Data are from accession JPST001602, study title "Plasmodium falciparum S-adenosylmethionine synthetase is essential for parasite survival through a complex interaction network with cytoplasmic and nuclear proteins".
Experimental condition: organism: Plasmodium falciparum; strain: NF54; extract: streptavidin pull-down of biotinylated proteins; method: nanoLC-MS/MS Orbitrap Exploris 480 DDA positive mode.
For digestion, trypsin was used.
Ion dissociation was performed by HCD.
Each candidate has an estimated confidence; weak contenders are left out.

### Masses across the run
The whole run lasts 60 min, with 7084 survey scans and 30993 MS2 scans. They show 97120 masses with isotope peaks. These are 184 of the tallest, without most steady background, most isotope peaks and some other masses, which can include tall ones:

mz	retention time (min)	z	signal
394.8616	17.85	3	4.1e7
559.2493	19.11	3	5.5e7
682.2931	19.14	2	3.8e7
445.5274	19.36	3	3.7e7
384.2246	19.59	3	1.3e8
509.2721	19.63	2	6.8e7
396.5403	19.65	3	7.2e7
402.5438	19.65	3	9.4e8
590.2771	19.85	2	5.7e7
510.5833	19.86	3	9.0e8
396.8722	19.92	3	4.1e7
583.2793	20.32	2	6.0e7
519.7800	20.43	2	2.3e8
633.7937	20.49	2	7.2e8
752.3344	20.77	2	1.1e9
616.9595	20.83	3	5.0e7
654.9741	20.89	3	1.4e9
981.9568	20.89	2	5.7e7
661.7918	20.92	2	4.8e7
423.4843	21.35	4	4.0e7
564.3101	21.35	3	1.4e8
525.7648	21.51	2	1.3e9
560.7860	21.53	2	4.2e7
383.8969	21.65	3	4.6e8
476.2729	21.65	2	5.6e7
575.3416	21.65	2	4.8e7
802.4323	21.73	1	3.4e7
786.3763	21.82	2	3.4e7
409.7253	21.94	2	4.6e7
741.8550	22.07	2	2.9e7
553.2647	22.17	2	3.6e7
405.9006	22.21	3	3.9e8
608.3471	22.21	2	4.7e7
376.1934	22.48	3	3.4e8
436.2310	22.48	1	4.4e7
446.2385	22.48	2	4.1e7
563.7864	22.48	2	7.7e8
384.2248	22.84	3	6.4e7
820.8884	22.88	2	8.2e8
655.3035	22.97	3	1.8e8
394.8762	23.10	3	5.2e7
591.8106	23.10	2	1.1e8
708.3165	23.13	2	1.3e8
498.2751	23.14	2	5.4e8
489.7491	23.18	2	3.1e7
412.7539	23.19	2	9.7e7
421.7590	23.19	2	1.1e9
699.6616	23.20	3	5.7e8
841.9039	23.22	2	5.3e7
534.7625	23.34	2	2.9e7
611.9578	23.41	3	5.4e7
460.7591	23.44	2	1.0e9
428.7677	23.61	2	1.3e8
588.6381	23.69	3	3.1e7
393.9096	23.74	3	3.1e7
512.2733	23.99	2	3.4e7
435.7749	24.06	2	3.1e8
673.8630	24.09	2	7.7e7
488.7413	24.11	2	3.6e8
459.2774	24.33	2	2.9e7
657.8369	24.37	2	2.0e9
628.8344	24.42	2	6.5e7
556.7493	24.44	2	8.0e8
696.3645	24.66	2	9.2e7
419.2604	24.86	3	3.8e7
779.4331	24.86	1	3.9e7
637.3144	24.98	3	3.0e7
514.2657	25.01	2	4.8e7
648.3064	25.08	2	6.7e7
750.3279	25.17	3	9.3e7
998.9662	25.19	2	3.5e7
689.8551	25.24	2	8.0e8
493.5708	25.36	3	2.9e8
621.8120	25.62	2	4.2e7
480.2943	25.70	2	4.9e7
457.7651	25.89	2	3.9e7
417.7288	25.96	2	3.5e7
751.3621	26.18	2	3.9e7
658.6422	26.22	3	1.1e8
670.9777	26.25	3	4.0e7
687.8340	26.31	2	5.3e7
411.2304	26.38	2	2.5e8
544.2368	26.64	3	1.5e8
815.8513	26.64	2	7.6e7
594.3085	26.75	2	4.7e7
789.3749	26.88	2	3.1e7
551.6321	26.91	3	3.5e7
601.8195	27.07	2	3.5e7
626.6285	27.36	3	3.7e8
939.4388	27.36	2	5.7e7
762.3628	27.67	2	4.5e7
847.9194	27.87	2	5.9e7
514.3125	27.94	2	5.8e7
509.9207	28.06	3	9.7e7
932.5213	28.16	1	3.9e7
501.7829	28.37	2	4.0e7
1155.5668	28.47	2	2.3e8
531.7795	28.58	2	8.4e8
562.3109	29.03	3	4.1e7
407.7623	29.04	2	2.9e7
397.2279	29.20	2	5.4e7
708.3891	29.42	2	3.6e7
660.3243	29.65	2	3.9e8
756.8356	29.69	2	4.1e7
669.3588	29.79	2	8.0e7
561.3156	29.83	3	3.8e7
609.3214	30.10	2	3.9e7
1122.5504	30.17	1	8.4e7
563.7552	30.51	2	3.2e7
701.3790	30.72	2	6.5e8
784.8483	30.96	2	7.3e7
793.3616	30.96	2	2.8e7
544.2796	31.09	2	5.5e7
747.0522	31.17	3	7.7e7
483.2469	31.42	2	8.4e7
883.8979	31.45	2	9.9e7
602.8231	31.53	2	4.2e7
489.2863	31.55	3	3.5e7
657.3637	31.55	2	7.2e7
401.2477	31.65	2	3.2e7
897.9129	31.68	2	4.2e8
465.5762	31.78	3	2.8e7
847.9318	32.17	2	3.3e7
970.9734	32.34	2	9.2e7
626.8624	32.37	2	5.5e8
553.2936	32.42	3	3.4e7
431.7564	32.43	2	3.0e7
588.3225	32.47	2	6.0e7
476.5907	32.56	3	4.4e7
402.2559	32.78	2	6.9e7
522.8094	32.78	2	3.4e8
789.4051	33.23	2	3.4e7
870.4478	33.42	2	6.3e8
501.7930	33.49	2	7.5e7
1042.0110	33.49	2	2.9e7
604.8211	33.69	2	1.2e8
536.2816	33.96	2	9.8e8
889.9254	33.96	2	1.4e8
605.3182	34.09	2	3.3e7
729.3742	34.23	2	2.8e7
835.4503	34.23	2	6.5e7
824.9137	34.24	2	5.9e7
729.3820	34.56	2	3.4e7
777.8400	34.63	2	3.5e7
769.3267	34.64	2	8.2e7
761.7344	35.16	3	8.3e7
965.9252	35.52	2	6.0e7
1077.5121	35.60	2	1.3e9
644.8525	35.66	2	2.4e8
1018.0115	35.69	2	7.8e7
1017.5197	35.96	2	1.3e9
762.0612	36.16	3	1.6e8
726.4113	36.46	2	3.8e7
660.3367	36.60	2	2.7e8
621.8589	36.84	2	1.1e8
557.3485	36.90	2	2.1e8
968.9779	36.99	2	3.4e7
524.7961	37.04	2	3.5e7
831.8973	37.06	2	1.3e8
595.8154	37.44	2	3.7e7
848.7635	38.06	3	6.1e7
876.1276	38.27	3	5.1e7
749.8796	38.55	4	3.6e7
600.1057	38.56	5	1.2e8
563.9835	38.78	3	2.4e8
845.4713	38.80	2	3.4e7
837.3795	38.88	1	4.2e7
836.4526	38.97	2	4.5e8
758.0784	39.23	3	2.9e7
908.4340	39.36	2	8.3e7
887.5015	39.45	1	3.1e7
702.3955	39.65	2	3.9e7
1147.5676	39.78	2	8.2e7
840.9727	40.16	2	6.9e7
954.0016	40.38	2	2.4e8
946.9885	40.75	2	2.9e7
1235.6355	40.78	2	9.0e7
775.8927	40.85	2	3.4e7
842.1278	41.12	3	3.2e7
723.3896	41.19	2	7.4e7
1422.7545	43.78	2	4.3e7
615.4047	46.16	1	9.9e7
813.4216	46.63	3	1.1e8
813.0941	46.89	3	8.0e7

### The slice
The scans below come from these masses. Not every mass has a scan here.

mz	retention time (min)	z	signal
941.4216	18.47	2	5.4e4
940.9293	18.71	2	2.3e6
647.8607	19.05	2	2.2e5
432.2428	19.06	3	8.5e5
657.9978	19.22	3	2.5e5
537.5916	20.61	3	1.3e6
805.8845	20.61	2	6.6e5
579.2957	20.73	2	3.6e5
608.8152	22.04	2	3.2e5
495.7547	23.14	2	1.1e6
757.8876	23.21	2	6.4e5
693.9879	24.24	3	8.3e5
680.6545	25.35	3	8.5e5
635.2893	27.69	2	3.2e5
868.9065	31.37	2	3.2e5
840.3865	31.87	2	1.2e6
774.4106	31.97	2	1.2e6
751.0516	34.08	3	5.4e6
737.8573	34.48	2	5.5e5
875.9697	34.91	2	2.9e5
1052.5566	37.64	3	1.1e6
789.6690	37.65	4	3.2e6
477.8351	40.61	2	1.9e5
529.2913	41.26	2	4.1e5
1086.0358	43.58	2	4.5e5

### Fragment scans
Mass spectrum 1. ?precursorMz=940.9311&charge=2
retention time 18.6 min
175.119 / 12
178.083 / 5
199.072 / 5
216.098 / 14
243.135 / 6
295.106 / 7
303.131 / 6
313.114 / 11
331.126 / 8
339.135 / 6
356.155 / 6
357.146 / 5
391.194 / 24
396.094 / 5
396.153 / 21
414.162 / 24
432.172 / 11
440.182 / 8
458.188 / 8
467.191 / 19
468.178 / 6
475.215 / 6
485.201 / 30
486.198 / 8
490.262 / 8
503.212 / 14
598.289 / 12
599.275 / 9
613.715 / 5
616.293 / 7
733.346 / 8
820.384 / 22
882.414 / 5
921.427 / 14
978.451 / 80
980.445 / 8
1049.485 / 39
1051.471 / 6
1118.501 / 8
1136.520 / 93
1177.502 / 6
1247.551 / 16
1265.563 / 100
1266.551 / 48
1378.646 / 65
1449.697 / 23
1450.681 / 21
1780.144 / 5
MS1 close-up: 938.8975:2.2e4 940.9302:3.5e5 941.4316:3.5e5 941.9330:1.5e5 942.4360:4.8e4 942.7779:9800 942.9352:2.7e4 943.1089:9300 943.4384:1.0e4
Fragment annotation: y1+ at 175.119 | y3+ at 391.194 | y4+ at 490.262 | y6+ at 733.346 | y7+ at 820.384 | y8+ at 921.427 | y9+ at 978.451 | y10+ at 1049.485 | y11+ at 1136.520 | y12+ at 1265.563 | y13+ at 1378.646 | y14+ at 1449.697 | b3+ at 331.126 | b4+ at 432.172 | b5+ at 503.212 | b6+ at 616.293 | y11-H2O+ at 1118.501 | y12-H2O+ at 1247.551 | b2-H2O+ at 199.072 | b3-H2O+ at 313.114 | b4-H2O+ at 414.162 | b5-H2O+ at 485.201 | b6-H2O+ at 598.289 | a3+ at 303.131 | a5+ at 475.215 | int. NT at 216.098 | int. LE at 243.135
Top hit: ESNTALESAGTSNEVSER (0.99)

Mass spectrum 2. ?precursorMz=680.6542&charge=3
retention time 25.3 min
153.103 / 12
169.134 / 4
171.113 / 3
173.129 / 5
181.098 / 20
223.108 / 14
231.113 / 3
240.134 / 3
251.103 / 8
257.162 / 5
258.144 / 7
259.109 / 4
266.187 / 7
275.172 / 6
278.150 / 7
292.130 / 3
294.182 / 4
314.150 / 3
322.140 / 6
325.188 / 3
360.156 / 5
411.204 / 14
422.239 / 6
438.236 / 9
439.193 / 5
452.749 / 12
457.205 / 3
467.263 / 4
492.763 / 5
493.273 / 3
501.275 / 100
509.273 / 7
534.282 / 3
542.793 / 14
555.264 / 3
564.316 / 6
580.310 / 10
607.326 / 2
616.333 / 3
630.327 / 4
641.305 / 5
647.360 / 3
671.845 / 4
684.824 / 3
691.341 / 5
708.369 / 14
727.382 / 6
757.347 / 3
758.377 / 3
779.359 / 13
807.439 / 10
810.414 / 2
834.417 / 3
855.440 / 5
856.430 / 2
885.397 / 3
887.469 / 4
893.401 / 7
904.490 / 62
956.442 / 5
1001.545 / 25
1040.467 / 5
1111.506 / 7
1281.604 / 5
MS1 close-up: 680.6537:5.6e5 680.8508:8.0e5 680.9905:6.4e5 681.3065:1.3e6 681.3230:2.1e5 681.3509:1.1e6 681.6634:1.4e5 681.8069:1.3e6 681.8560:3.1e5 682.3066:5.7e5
Fragment annotation: y4+ at 555.264 | y6+ at 757.347 | y7+ at 885.397 | y8+ at 956.442 | y11+ at 1281.604 | y11++ at 641.305 | y12++ at 684.824
Top hit: VSIDEQSPDIAQCVHENR (0.85) or none of these (0.15)

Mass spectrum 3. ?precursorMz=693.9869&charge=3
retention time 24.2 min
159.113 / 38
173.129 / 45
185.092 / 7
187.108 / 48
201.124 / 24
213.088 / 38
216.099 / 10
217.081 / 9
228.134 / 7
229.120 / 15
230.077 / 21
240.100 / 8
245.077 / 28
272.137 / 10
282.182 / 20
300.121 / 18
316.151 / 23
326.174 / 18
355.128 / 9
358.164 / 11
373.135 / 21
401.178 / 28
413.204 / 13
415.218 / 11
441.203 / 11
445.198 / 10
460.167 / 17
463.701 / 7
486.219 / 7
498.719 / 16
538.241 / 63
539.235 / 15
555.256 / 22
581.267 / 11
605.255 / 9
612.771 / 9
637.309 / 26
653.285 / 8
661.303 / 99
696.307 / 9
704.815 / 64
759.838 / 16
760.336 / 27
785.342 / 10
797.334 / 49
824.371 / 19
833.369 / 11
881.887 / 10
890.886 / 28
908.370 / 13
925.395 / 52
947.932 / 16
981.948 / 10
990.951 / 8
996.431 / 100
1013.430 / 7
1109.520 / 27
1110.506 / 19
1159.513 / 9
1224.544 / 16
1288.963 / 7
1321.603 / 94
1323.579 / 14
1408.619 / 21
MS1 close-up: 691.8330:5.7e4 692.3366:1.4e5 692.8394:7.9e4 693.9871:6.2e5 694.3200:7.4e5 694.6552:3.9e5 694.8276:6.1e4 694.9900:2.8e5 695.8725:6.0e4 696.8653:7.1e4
Against scan 2, this peptide measures about 40.00 Da heavier. Shifted by that mass, divided by the ion's charge: scan 2's y6+ to 797.334, y7+ to 925.395, y8+ to 996.431, y11+ to 1321.603, y11++ to 661.303.
Fragment annotation: y2+ at 272.137 | y3+ at 401.178 | y4+ at 538.241 | y5+ at 637.309 | y6+ at 797.334 | y7+ at 925.395 | y8+ at 996.431 | y8++ at 498.719 | y9+ at 1109.520 | y9++ at 555.256 | y10+ at 1224.544 | y10++ at 612.771 | y11+ at 1321.603 | y11++ at 661.303 | y12+ at 1408.619 | y12++ at 704.815 | y14++ at 833.369 | y15++ at 890.886 | y17++ at 990.951 | b2+ at 187.108 | b4+ at 415.218 | y7-NH3+ at 908.370 | y12-NH3++ at 696.307 | y13-H2O++ at 759.838 | y13-NH3++ at 760.336 | y14-H2O++ at 824.371 | y15-H2O++ at 881.887 | y17-H2O++ at 981.948 | b3-H2O+ at 282.182 | a2+ at 159.113 | int. SI-CO at 173.129 | int. SP at 185.092 | int. SI at 201.124 | int. PD at 213.088 | int. QS at 216.099 | int. DE-CO at 217.081 | int. ID at 229.120 | int. DE at 245.077 | int. SPD at 300.121 | int. SID at 316.151 | int. DEQ-H2O at 355.128 | int. IDE at 358.164 | int. DEQ at 373.135 | int. SPDI at 413.204 | int. DEQS at 460.167 | int. IDEQ at 486.219
Top hit: VSIDEQSPDIAQC[Carbamidomethyl]VHEN[Ammonia-loss]R (0.75) or none of these (0.25)

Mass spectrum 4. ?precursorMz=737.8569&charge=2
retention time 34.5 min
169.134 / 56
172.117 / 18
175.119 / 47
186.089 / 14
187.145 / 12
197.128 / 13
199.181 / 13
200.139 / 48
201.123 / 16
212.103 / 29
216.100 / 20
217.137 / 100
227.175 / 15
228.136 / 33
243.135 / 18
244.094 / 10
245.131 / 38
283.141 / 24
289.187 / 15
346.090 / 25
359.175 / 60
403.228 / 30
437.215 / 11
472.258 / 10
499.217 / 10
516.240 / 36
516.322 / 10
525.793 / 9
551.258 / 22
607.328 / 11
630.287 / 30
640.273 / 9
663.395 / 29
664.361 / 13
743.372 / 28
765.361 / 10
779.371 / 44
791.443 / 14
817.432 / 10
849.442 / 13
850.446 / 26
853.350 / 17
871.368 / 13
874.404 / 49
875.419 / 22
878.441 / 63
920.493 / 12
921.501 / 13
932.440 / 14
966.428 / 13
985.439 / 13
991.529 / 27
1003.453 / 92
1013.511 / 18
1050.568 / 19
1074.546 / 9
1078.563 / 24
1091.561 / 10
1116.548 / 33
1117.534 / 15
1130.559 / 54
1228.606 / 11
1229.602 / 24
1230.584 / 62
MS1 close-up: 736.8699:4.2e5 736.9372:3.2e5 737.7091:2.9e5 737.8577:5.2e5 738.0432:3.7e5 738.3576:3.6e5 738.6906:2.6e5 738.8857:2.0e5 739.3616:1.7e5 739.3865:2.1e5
Fragment annotation: y1+ at 175.119 | y4+ at 516.240 | y5+ at 630.287 | y6+ at 743.372 | y7+ at 874.404 | y8+ at 1003.453 | y9+ at 1116.548 | y10+ at 1230.584 | b2+ at 245.131 | b3+ at 359.175 | b4+ at 472.258 | y4-NH3+ at 499.217 | y8-H2O+ at 985.439 | a2+ at 217.137
Top hit: MINIEMLNPEDR (0.99)

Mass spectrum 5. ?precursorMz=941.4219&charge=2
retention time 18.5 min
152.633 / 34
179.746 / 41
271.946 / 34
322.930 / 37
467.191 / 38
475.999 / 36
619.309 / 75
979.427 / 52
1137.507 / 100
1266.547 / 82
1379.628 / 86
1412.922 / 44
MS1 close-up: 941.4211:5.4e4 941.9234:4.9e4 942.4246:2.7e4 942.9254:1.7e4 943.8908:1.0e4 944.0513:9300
Against scan 1, the neutral mass is about 0.98 Da heavier. Shifted by that mass: that scan's y9+ to 979.427, y11+ to 1137.507, y12+ to 1266.547, y13+ to 1379.628.
Fragment annotation: y5+ at 619.309 | y9+ at 979.427 | y11+ at 1137.507 | y12+ at 1266.547 | y13+ at 1379.628
Top hit: ESNTALESAGTSN[Deamidated]EVSER (0.90)

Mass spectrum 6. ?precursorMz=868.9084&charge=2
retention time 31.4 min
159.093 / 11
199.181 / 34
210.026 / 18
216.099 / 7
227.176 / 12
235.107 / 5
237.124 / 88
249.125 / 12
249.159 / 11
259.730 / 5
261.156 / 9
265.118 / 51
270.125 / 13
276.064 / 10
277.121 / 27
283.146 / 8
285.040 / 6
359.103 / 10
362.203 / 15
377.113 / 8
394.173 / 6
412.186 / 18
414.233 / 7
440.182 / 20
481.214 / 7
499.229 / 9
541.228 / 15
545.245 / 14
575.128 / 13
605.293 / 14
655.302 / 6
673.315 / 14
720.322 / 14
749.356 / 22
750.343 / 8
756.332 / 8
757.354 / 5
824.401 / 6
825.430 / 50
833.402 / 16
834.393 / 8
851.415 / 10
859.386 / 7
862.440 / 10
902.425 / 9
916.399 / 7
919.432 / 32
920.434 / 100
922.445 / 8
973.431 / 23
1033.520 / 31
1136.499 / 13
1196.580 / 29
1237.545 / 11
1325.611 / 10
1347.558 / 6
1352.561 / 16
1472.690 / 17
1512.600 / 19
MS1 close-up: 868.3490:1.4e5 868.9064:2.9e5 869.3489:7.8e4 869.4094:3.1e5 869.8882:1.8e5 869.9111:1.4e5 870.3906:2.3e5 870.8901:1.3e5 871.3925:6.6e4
Fragment annotation: y2+ at 261.156 | y3+ at 362.203 | y5+ at 605.293 | y6+ at 720.322 | y7+ at 833.402 | y8+ at 920.434 | y9+ at 1033.520 | y10+ at 1196.580 | y11+ at 1325.611 | y12+ at 1472.690 | b2+ at 265.118 | b3+ at 412.186 | b4+ at 541.228 | y8-H2O+ at 902.425 | b3-H2O+ at 394.173 | a2+ at 237.124 | int. TN at 216.099 | int. FE-CO at 249.125 | int. FE at 277.121 | int. YFE at 440.182
Top hit: TYFEYISIDNETNK (0.99)

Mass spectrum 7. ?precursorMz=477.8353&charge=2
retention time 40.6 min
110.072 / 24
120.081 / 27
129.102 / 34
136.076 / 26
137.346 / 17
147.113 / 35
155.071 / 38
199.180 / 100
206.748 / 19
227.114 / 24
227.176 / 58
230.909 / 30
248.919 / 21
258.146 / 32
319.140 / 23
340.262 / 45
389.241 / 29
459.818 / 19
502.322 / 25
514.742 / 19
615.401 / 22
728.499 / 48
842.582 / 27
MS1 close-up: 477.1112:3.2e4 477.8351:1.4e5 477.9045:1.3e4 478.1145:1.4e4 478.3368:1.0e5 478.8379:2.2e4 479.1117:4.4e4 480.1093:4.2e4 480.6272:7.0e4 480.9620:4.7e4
Fragment annotation: y1+ at 147.113 | y3+ at 389.241 | y4+ at 502.322 | y5+ at 615.401 | y6+ at 728.499 | b2+ at 227.176 | b3+ at 340.262 | y1-H2O+ at 129.102 | y2-H2O+ at 258.146 | a2+ at 199.180
Top hit: ILLLLLEK (0.50) or ILLIIIEK (0.50)
The I/L forms fit the peaks equally well.

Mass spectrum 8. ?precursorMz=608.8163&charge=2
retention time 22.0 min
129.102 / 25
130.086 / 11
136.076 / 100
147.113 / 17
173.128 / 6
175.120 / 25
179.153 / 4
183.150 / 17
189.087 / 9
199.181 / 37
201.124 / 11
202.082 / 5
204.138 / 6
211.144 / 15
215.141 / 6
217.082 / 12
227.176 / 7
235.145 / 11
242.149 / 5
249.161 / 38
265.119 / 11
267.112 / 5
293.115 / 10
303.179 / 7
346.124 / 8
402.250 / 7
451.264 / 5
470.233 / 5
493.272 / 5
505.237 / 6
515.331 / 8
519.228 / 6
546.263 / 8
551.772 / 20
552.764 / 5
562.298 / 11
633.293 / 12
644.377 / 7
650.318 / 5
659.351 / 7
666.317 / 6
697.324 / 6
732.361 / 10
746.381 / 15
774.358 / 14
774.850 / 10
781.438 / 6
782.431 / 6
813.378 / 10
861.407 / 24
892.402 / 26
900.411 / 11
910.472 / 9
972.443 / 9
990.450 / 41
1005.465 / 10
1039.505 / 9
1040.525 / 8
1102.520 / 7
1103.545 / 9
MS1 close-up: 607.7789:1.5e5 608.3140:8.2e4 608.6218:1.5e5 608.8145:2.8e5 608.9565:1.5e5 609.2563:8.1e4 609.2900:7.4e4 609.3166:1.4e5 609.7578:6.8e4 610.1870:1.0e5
Fragment annotation: y1+ at 175.120 | y4+ at 546.263 | y5+ at 659.351 | y6+ at 746.381 | y7+ at 861.407 | y8+ at 990.450 | y9+ at 1103.545 | b2+ at 227.176 | y8-H2O+ at 972.443 | a2+ at 199.181
Top hit: LLEDSLNQER (0.99)

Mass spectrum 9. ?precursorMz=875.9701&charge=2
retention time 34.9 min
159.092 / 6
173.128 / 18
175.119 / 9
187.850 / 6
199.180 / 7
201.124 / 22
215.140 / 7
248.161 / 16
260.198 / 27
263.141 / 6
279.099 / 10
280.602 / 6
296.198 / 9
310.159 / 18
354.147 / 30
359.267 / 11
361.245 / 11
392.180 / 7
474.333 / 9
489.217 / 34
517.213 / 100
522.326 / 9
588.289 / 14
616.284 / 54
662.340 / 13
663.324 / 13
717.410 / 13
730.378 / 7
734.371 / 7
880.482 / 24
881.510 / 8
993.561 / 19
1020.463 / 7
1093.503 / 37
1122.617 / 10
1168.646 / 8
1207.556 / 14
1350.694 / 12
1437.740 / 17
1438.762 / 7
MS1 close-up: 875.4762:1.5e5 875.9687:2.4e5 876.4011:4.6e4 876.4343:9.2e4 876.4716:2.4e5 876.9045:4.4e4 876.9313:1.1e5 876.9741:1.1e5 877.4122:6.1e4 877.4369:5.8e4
Fragment annotation: y2+ at 248.161 | y3+ at 361.245 | y4+ at 474.333 | y6+ at 717.410 | y7+ at 880.482 | y8+ at 993.561 | y9+ at 1122.617 | y11+ at 1350.694 | y12+ at 1437.740 | b2+ at 201.124 | b3-H2O+ at 296.198 | a2+ at 173.128
Top hit: ISLSNNELYNEILTK (0.99)

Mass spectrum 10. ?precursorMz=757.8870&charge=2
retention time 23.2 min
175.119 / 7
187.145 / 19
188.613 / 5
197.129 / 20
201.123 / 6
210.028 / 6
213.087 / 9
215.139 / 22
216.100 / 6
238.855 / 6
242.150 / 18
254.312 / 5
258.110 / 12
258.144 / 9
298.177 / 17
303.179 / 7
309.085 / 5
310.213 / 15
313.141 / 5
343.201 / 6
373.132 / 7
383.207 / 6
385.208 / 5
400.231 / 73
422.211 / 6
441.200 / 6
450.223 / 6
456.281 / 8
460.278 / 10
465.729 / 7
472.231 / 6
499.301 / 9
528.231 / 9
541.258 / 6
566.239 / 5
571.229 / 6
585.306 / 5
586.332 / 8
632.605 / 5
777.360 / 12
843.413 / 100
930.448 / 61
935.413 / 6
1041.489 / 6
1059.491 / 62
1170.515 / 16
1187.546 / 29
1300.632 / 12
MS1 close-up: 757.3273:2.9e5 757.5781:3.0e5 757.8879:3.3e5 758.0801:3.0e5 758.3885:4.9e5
Fragment annotation: y1+ at 175.119 | y3+ at 303.179 | y4+ at 400.231 | y5+ at 499.301 | y6+ at 586.332 | y8+ at 843.413 | y8++ at 422.211 | y9+ at 930.448 | y9++ at 465.729 | y10+ at 1059.491 | y11+ at 1187.546 | y12+ at 1300.632 | b2+ at 215.139 | b4+ at 456.281 | y4-NH3+ at 383.207 | y10-H2O+ at 1041.489 | y11-NH3+ at 1170.515 | b2-H2O+ at 197.129 | b3-H2O+ at 310.213 | a2+ at 187.145 | int. LQ at 242.150 | int. QE at 258.110 | int. TLQ at 343.201
Top hit: ITLQESPC[Carbamidomethyl]SVPAGR (0.99)

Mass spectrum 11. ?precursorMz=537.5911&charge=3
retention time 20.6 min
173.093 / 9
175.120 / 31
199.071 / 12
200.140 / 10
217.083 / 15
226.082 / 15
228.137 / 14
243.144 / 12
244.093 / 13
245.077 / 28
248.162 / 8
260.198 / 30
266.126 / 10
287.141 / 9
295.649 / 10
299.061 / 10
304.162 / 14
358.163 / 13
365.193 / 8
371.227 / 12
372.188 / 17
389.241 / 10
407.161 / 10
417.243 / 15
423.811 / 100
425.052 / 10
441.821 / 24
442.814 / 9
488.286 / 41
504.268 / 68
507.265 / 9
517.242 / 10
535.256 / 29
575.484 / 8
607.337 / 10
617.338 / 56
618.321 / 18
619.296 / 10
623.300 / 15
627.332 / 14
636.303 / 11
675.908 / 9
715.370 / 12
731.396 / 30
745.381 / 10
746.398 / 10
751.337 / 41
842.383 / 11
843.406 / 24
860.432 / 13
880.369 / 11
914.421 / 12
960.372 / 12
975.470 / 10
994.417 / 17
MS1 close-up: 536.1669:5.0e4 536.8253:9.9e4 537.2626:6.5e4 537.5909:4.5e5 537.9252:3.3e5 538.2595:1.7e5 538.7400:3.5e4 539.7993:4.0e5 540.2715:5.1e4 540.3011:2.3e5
Fragment annotation: y2+ at 260.198 | y3+ at 389.241 | y4+ at 504.268 | y5+ at 617.338 | y6+ at 731.396 | y7+ at 860.432 | y8+ at 975.470 | b2+ at 243.144 | b3+ at 372.188 | b4+ at 535.256 | b5+ at 636.303 | b6+ at 751.337 | b7+ at 880.369 | b8+ at 994.417 | y3-H2O+ at 371.227 | y7-NH3+ at 843.406 | b4-H2O+ at 517.242 | int. TD-H2O at 199.071 | int. NI-CO at 200.140 | int. TD at 217.083 | int. NE-H2O at 226.082 | int. NI at 228.137 | int. NE at 244.093 | int. DE at 245.077 | int. IDE at 358.163 | int. NEY at 407.161
Top hit: KNEYTDENIDEIK (0.99)

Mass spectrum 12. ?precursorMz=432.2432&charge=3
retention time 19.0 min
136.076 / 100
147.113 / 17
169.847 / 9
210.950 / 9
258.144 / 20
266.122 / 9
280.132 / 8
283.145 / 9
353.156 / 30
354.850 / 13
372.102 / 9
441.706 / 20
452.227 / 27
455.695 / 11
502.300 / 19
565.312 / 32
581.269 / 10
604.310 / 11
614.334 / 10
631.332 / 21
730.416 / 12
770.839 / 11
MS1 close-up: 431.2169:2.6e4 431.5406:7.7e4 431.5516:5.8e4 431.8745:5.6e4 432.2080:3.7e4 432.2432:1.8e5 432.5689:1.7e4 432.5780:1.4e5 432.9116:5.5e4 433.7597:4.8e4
Fragment annotation: y1+ at 147.113 | y4+ at 502.300 | y6+ at 730.416 | b3+ at 353.156 | b4+ at 452.227 | b5+ at 565.312 | y2-NH3+ at 258.144
Top hit: TNHVIVENIQK (0.99)

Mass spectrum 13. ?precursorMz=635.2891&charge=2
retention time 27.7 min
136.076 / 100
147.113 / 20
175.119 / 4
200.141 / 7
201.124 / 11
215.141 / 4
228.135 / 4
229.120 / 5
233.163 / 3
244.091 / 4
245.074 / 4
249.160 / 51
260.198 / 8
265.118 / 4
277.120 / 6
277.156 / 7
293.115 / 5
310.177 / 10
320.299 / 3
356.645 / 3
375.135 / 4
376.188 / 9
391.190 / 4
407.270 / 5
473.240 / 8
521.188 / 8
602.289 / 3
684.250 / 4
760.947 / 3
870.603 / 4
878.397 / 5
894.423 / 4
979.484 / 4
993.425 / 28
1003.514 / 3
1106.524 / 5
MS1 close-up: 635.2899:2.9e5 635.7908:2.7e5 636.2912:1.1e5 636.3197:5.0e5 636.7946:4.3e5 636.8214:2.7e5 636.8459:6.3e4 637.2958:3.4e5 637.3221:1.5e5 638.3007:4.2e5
Fragment annotation: y1+ at 147.113 | y2+ at 310.177 | y3+ at 473.240 | y4+ at 602.289 | y6+ at 878.397 | y7+ at 993.425 | y8+ at 1106.524 | b2+ at 277.156 | a2+ at 249.160 | int. ID-CO at 201.124 | int. ID at 229.120 | int. EY-CO at 265.118 | int. EF at 277.120 | int. EY at 293.115 | int. DEFE at 521.188 | immonium Y at 136.076
Top hit: YIDEFEYYK (0.99)

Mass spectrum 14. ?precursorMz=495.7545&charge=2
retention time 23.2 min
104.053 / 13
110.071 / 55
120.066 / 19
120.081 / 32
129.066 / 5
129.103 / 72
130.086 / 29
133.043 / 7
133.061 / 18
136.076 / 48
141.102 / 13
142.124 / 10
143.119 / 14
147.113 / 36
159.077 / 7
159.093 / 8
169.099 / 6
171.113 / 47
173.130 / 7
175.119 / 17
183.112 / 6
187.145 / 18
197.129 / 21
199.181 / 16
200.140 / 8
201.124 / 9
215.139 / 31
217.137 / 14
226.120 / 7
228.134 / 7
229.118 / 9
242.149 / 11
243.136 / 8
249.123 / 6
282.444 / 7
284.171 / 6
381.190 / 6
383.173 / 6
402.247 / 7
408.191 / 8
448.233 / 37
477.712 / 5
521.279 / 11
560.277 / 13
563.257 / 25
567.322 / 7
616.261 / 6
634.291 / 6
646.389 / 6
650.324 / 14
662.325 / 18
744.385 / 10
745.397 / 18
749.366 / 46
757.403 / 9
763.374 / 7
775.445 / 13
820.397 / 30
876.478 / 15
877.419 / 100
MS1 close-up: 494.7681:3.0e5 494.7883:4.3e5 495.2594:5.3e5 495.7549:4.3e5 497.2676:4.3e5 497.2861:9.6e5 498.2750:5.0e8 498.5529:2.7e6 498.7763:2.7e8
Fragment annotation: y1+ at 175.119 | y3+ at 448.233 | y4+ at 563.257 | y5+ at 662.325 | y6+ at 749.366 | y7+ at 820.397 | y8+ at 877.419 | b2+ at 171.113 | b3+ at 242.149 | a2+ at 143.119 | immonium W at 159.093
Top hit: IGASVDWSR (0.99)

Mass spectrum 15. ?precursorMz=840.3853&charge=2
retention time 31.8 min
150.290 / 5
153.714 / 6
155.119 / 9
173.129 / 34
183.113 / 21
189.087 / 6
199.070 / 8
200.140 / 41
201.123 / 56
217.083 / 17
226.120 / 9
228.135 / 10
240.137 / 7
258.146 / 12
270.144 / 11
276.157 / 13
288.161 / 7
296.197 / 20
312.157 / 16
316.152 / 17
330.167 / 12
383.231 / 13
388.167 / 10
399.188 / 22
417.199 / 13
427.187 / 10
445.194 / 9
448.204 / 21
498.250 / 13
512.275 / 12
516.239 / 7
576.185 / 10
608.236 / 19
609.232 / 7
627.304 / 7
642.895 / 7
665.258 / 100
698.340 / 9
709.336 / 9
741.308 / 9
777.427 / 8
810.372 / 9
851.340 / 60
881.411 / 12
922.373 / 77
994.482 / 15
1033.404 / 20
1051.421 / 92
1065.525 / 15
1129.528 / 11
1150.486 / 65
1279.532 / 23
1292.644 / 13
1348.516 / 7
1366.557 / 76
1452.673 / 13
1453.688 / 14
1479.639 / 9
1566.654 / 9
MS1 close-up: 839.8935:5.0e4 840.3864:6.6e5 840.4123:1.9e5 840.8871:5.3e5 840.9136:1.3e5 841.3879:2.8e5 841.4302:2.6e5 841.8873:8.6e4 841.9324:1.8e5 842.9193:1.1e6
Fragment annotation: y2+ at 276.157 | y4+ at 448.204 | y5+ at 608.236 | y6+ at 665.258 | y7+ at 851.340 | y8+ at 922.373 | y9+ at 1051.421 | y10+ at 1150.486 | y11+ at 1279.532 | y12+ at 1366.557 | y13+ at 1479.639 | y14+ at 1566.654 | b2+ at 201.123 | y2-H2O+ at 258.146 | y9-H2O+ at 1033.404 | b2-H2O+ at 183.113 | b3-H2O+ at 296.197 | b4-H2O+ at 383.231 | b5-H2O+ at 512.275 | a2+ at 173.129 | int. SE-CO at 189.087 | int. SE-H2O at 199.070 | int. SE at 217.083 | int. ISE-H2O at 312.157 | int. SEV at 316.152 | int. ISE at 330.167 | int. SISE at 417.199 | int. SEVE at 445.194
Top hit: LSISEVEAWGC[Carbamidomethyl]GDEK (0.99)

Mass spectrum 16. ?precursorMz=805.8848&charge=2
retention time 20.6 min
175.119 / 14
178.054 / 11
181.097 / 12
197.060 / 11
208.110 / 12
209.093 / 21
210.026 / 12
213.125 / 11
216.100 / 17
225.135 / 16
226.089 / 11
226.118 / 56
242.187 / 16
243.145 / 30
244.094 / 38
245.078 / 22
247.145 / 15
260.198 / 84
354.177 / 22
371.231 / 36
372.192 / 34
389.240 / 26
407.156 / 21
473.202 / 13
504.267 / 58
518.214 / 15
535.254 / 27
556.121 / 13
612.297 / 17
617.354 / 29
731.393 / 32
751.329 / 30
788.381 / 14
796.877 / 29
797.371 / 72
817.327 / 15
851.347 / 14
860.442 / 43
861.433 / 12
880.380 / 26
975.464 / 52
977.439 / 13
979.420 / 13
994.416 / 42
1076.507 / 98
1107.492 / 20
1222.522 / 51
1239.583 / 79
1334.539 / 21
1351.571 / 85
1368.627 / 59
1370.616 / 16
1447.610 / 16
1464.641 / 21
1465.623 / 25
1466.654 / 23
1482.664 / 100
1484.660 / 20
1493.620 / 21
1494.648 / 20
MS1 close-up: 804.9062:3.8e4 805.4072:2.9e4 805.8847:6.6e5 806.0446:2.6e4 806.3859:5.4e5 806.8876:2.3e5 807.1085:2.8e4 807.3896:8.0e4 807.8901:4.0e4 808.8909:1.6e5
Same neutral mass as scan 11, at another charge and at about the same time. Shared peaks include scan 11's b7+, b8+, y2+, y3+, y4+, y6+, y7+ and y8+.
Fragment annotation: y2+ at 260.198 | y3+ at 389.240 | y4+ at 504.267 | y5+ at 617.354 | y6+ at 731.393 | y7+ at 860.442 | y8+ at 975.464 | y9+ at 1076.507 | y10+ at 1239.583 | y11+ at 1368.627 | y12+ at 1482.664 | b2+ at 243.145 | b3+ at 372.192 | b4+ at 535.254 | b6+ at 751.329 | b7+ at 880.380 | b8+ at 994.416 | b9+ at 1107.492 | b10+ at 1222.522 | b11+ at 1351.571 | b12+ at 1464.641 | y2-H2O+ at 242.187 | y3-H2O+ at 371.231 | y12-NH3+ at 1465.623 | b2-H2O+ at 225.135 | b2-NH3+ at 226.118 | b3-H2O+ at 354.177 | b11-NH3+ at 1334.539 | b12-NH3+ at 1447.610 | prec-H2O++ at 796.877 | prec-NH3++ at 797.371 | int. NE-CO at 216.100 | int. NE at 244.094 | int. DE at 245.078 | int. NEY at 407.156
Top hit: KNEYTDENIDEIK (0.99)

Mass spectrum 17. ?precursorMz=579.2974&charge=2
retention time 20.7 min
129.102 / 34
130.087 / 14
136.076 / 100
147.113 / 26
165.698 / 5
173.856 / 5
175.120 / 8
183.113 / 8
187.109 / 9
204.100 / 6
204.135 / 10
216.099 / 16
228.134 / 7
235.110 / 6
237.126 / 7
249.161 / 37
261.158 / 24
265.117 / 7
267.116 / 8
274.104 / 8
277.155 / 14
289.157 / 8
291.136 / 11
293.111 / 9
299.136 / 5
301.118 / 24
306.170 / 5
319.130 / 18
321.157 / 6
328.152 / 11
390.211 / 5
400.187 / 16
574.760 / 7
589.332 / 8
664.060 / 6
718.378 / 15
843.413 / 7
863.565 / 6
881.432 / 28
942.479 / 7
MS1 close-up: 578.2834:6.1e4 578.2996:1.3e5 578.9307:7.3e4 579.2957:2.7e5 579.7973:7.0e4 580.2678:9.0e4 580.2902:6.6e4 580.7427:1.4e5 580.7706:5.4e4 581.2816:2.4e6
Fragment annotation: y1+ at 147.113 | y2+ at 261.158 | y5+ at 589.332 | y6+ at 718.378 | y7+ at 881.432 | b2+ at 277.155 | y1-H2O+ at 129.102 | y1-NH3+ at 130.087 | a2+ at 249.161 | int. SQ at 216.099 | int. IN at 228.134 | immonium Y at 136.076
Top hit: LYYESQINK (0.99)

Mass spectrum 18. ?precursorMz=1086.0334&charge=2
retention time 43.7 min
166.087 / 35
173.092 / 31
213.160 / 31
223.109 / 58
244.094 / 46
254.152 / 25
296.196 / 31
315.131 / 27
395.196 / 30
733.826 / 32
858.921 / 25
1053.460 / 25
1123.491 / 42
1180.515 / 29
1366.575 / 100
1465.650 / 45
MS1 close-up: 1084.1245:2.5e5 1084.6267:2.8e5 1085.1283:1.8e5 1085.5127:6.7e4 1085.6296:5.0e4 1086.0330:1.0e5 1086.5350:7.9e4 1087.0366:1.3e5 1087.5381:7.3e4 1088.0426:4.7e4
Fragment annotation: y1+ at 166.087 | y2+ at 223.109 | y4+ at 395.196 | b11+ at 1123.491 | b12+ at 1180.515 | b14+ at 1366.575 | b15+ at 1465.650 | int. TA at 173.092 | int. VI at 213.160 | int. GAD at 244.094 | int. AGAD at 315.131
Top hit: VSGSNTYDDLAGADVVIVTAGF (0.90)

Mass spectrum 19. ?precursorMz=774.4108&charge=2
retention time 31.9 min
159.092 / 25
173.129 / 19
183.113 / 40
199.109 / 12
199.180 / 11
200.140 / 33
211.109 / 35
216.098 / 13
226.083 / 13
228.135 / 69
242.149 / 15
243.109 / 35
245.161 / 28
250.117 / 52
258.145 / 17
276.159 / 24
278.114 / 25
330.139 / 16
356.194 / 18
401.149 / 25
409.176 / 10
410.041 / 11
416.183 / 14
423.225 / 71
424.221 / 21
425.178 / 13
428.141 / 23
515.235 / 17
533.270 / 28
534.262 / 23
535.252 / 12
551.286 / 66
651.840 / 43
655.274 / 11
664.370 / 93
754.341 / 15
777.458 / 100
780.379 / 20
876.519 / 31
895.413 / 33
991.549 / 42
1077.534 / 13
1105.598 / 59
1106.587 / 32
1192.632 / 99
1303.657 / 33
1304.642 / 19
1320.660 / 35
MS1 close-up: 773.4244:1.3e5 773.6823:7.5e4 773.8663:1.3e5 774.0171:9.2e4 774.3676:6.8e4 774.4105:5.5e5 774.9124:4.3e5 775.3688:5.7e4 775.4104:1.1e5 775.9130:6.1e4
Fragment annotation: y2+ at 276.159 | y3+ at 423.225 | y4+ at 551.286 | y5+ at 664.370 | y6+ at 777.458 | y7+ at 876.519 | y8+ at 991.549 | y9+ at 1105.598 | y10+ at 1192.632 | b2+ at 228.135 | b3+ at 356.194 | y2-H2O+ at 258.145 | y4-H2O+ at 533.270 | y4-NH3+ at 534.262 | y11-NH3+ at 1303.657 | y11-H2O++ at 651.840 | b2-NH3+ at 211.109 | b6-NH3+ at 655.274 | b7-NH3+ at 754.341 | a2+ at 200.140 | int. QS at 216.098 | int. LQ at 242.149 | int. NQ at 243.109
Top hit: LNQSNDVLLQFEK (0.99)

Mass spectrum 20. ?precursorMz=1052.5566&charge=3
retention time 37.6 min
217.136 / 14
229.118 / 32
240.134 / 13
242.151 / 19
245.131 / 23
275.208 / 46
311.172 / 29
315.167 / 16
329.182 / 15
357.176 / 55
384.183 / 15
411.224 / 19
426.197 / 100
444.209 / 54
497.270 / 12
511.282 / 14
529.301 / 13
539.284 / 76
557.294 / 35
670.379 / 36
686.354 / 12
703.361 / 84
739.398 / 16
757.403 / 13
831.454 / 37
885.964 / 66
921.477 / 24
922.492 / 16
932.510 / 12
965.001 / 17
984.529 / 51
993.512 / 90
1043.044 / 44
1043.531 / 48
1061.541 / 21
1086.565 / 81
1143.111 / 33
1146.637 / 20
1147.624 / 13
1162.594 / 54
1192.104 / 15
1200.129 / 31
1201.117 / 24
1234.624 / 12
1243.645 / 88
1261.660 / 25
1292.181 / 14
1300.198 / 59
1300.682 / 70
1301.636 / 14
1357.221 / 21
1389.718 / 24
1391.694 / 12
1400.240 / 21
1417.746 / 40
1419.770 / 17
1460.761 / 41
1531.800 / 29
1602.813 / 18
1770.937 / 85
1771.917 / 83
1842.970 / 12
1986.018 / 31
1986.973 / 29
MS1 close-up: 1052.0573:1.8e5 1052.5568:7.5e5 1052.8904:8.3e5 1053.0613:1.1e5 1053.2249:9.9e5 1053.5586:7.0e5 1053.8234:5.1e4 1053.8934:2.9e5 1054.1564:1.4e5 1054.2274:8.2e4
Fragment annotation: y2+ at 275.208 | y6+ at 703.361 | y7+ at 831.454 | y9+ at 1061.541 | y10+ at 1162.594 | y11+ at 1261.660 | y12+ at 1389.718 | y13+ at 1460.761 | y14+ at 1531.800 | y15+ at 1602.813 | y17+ at 1770.937 | y17++ at 885.964 | y18++ at 921.477 | y19++ at 965.001 | y20+ at 1986.018 | y20++ at 993.512 | y21++ at 1043.044 | y22++ at 1086.565 | y23++ at 1143.111 | y24++ at 1200.129 | y25++ at 1243.645 | y26++ at 1300.198 | y28++ at 1400.240 | b2+ at 229.118 | b3+ at 357.176 | b4+ at 444.209 | b5+ at 557.294 | b6+ at 670.379 | b7+ at 757.403 | b9+ at 984.529 | y9-H2O+ at 1043.531 | y12-H2O++ at 686.354 | y25-H2O++ at 1234.624 | b4-H2O+ at 426.197 | b5-H2O+ at 539.284 | b7-H2O+ at 739.398 | a3+ at 329.182 | a5+ at 529.301 | int. APA at 240.134 | int. IQ at 242.151 | int. APAA at 311.172 | int. LSN at 315.167
Top hit: DIQSLLSNLSVGSAPAAAAQVTTEKPSEDKK (0.99)

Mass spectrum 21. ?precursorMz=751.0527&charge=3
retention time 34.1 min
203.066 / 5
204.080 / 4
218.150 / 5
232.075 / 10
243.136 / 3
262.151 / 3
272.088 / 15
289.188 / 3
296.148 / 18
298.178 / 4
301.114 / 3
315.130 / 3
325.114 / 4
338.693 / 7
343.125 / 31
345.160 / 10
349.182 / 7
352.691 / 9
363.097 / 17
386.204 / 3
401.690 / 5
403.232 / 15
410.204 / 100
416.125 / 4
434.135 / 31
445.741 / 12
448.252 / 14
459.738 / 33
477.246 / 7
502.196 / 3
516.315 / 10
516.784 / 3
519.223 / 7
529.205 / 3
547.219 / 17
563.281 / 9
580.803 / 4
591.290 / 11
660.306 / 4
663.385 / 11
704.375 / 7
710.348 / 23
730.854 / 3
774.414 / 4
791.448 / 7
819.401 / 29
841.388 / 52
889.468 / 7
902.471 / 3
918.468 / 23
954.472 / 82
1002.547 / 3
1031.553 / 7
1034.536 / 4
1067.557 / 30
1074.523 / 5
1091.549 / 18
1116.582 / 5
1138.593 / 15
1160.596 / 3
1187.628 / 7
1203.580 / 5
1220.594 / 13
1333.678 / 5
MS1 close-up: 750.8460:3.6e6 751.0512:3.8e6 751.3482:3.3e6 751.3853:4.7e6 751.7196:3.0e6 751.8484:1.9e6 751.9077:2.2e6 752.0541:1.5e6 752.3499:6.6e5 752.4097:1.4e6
Fragment annotation: nothing assigned
Top hit: no confident match
Several fragments fit a peptide of similar m/z: SDC[Carbamidomethyl]AIIMFDVSSR, charge 2, m/z 750.85; its peaks: b2+ at 203.066 | y2+ at 262.151 | y3+ at 349.182 | b3+ at 363.097 | b4+ at 434.135 | y4+ at 448.252 | b5+ at 547.219 | y5+ at 563.281 | b6+ at 660.306 | y6+ at 710.348 | y7+ at 841.388 | y8+ at 954.472 | y9+ at 1067.557 | y10+ at 1138.593

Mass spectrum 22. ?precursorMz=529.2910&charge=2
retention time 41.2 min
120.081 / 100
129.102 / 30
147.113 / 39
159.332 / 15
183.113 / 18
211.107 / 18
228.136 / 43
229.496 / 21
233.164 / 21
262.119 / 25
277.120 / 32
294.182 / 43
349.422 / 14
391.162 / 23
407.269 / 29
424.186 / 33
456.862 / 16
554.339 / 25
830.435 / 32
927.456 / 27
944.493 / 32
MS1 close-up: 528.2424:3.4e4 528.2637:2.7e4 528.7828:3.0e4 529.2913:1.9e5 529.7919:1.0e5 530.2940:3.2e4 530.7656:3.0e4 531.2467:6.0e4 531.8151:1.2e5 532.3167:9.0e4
Fragment annotation: y1+ at 147.113 | y2+ at 294.182 | y3+ at 407.269 | y4+ at 554.339 | y6+ at 830.435 | y7+ at 944.493 | b2+ at 228.136 | y1-H2O+ at 129.102 | y7-NH3+ at 927.456 | b2-NH3+ at 211.107 | int. NF at 262.119 | int. FE at 277.120 | int. NFE at 391.162 | int. FEF at 424.186 | immonium F at 120.081
Top hit: INFEFLFK (0.99)

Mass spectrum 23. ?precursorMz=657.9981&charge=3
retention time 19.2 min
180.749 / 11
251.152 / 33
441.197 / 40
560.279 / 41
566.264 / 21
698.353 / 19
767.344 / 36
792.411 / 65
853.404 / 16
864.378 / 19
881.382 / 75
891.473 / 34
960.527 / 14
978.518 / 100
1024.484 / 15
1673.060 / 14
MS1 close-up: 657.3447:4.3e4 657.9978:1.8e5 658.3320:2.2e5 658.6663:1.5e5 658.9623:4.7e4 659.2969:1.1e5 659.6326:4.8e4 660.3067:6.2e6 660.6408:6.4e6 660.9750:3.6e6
Fragment annotation: y7+ at 792.411 | y8+ at 891.473 | y9+ at 978.518 | b2+ at 251.152 | b5+ at 566.264 | b7+ at 767.344 | b8+ at 881.382 | b8++ at 441.197
Top hit: LHNNSSNNISVTTQSDIK (0.90)

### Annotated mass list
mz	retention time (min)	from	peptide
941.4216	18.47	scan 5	ESNTALESAGTSN[Deamidated]EVSER
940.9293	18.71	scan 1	ESNTALESAGTSNEVSER
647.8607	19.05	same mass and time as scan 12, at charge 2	TNHVIVENIQK
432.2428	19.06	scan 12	TNHVIVENIQK
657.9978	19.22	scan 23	LHNNSSNNISVTTQSDIK
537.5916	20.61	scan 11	KNEYTDENIDEIK
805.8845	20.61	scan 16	KNEYTDENIDEIK
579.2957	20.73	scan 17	LYYESQINK
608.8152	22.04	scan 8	LLEDSLNQER
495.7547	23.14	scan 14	IGASVDWSR
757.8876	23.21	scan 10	ITLQESPC[Carbamidomethyl]SVPAGR
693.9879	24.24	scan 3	VSIDEQSPDIAQC[Carbamidomethyl]VHEN[Ammonia-loss]R (uncertain)
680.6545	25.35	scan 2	VSIDEQSPDIAQCVHENR
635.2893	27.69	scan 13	YIDEFEYYK
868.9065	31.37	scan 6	TYFEYISIDNETNK
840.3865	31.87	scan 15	LSISEVEAWGC[Carbamidomethyl]GDEK
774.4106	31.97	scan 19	LNQSNDVLLQFEK
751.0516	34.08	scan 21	unknown
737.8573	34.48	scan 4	MINIEMLNPEDR
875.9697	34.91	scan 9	ISLSNNELYNEILTK
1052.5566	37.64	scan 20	DIQSLLSNLSVGSAPAAAAQVTTEKPSEDKK
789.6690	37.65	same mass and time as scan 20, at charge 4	DIQSLLSNLSVGSAPAAAAQVTTEKPSEDKK
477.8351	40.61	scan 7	ILLLLLEK (I or L uncertain)
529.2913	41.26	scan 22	INFEFLFK
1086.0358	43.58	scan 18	VSGSNTYDDLAGADVVIVTAGF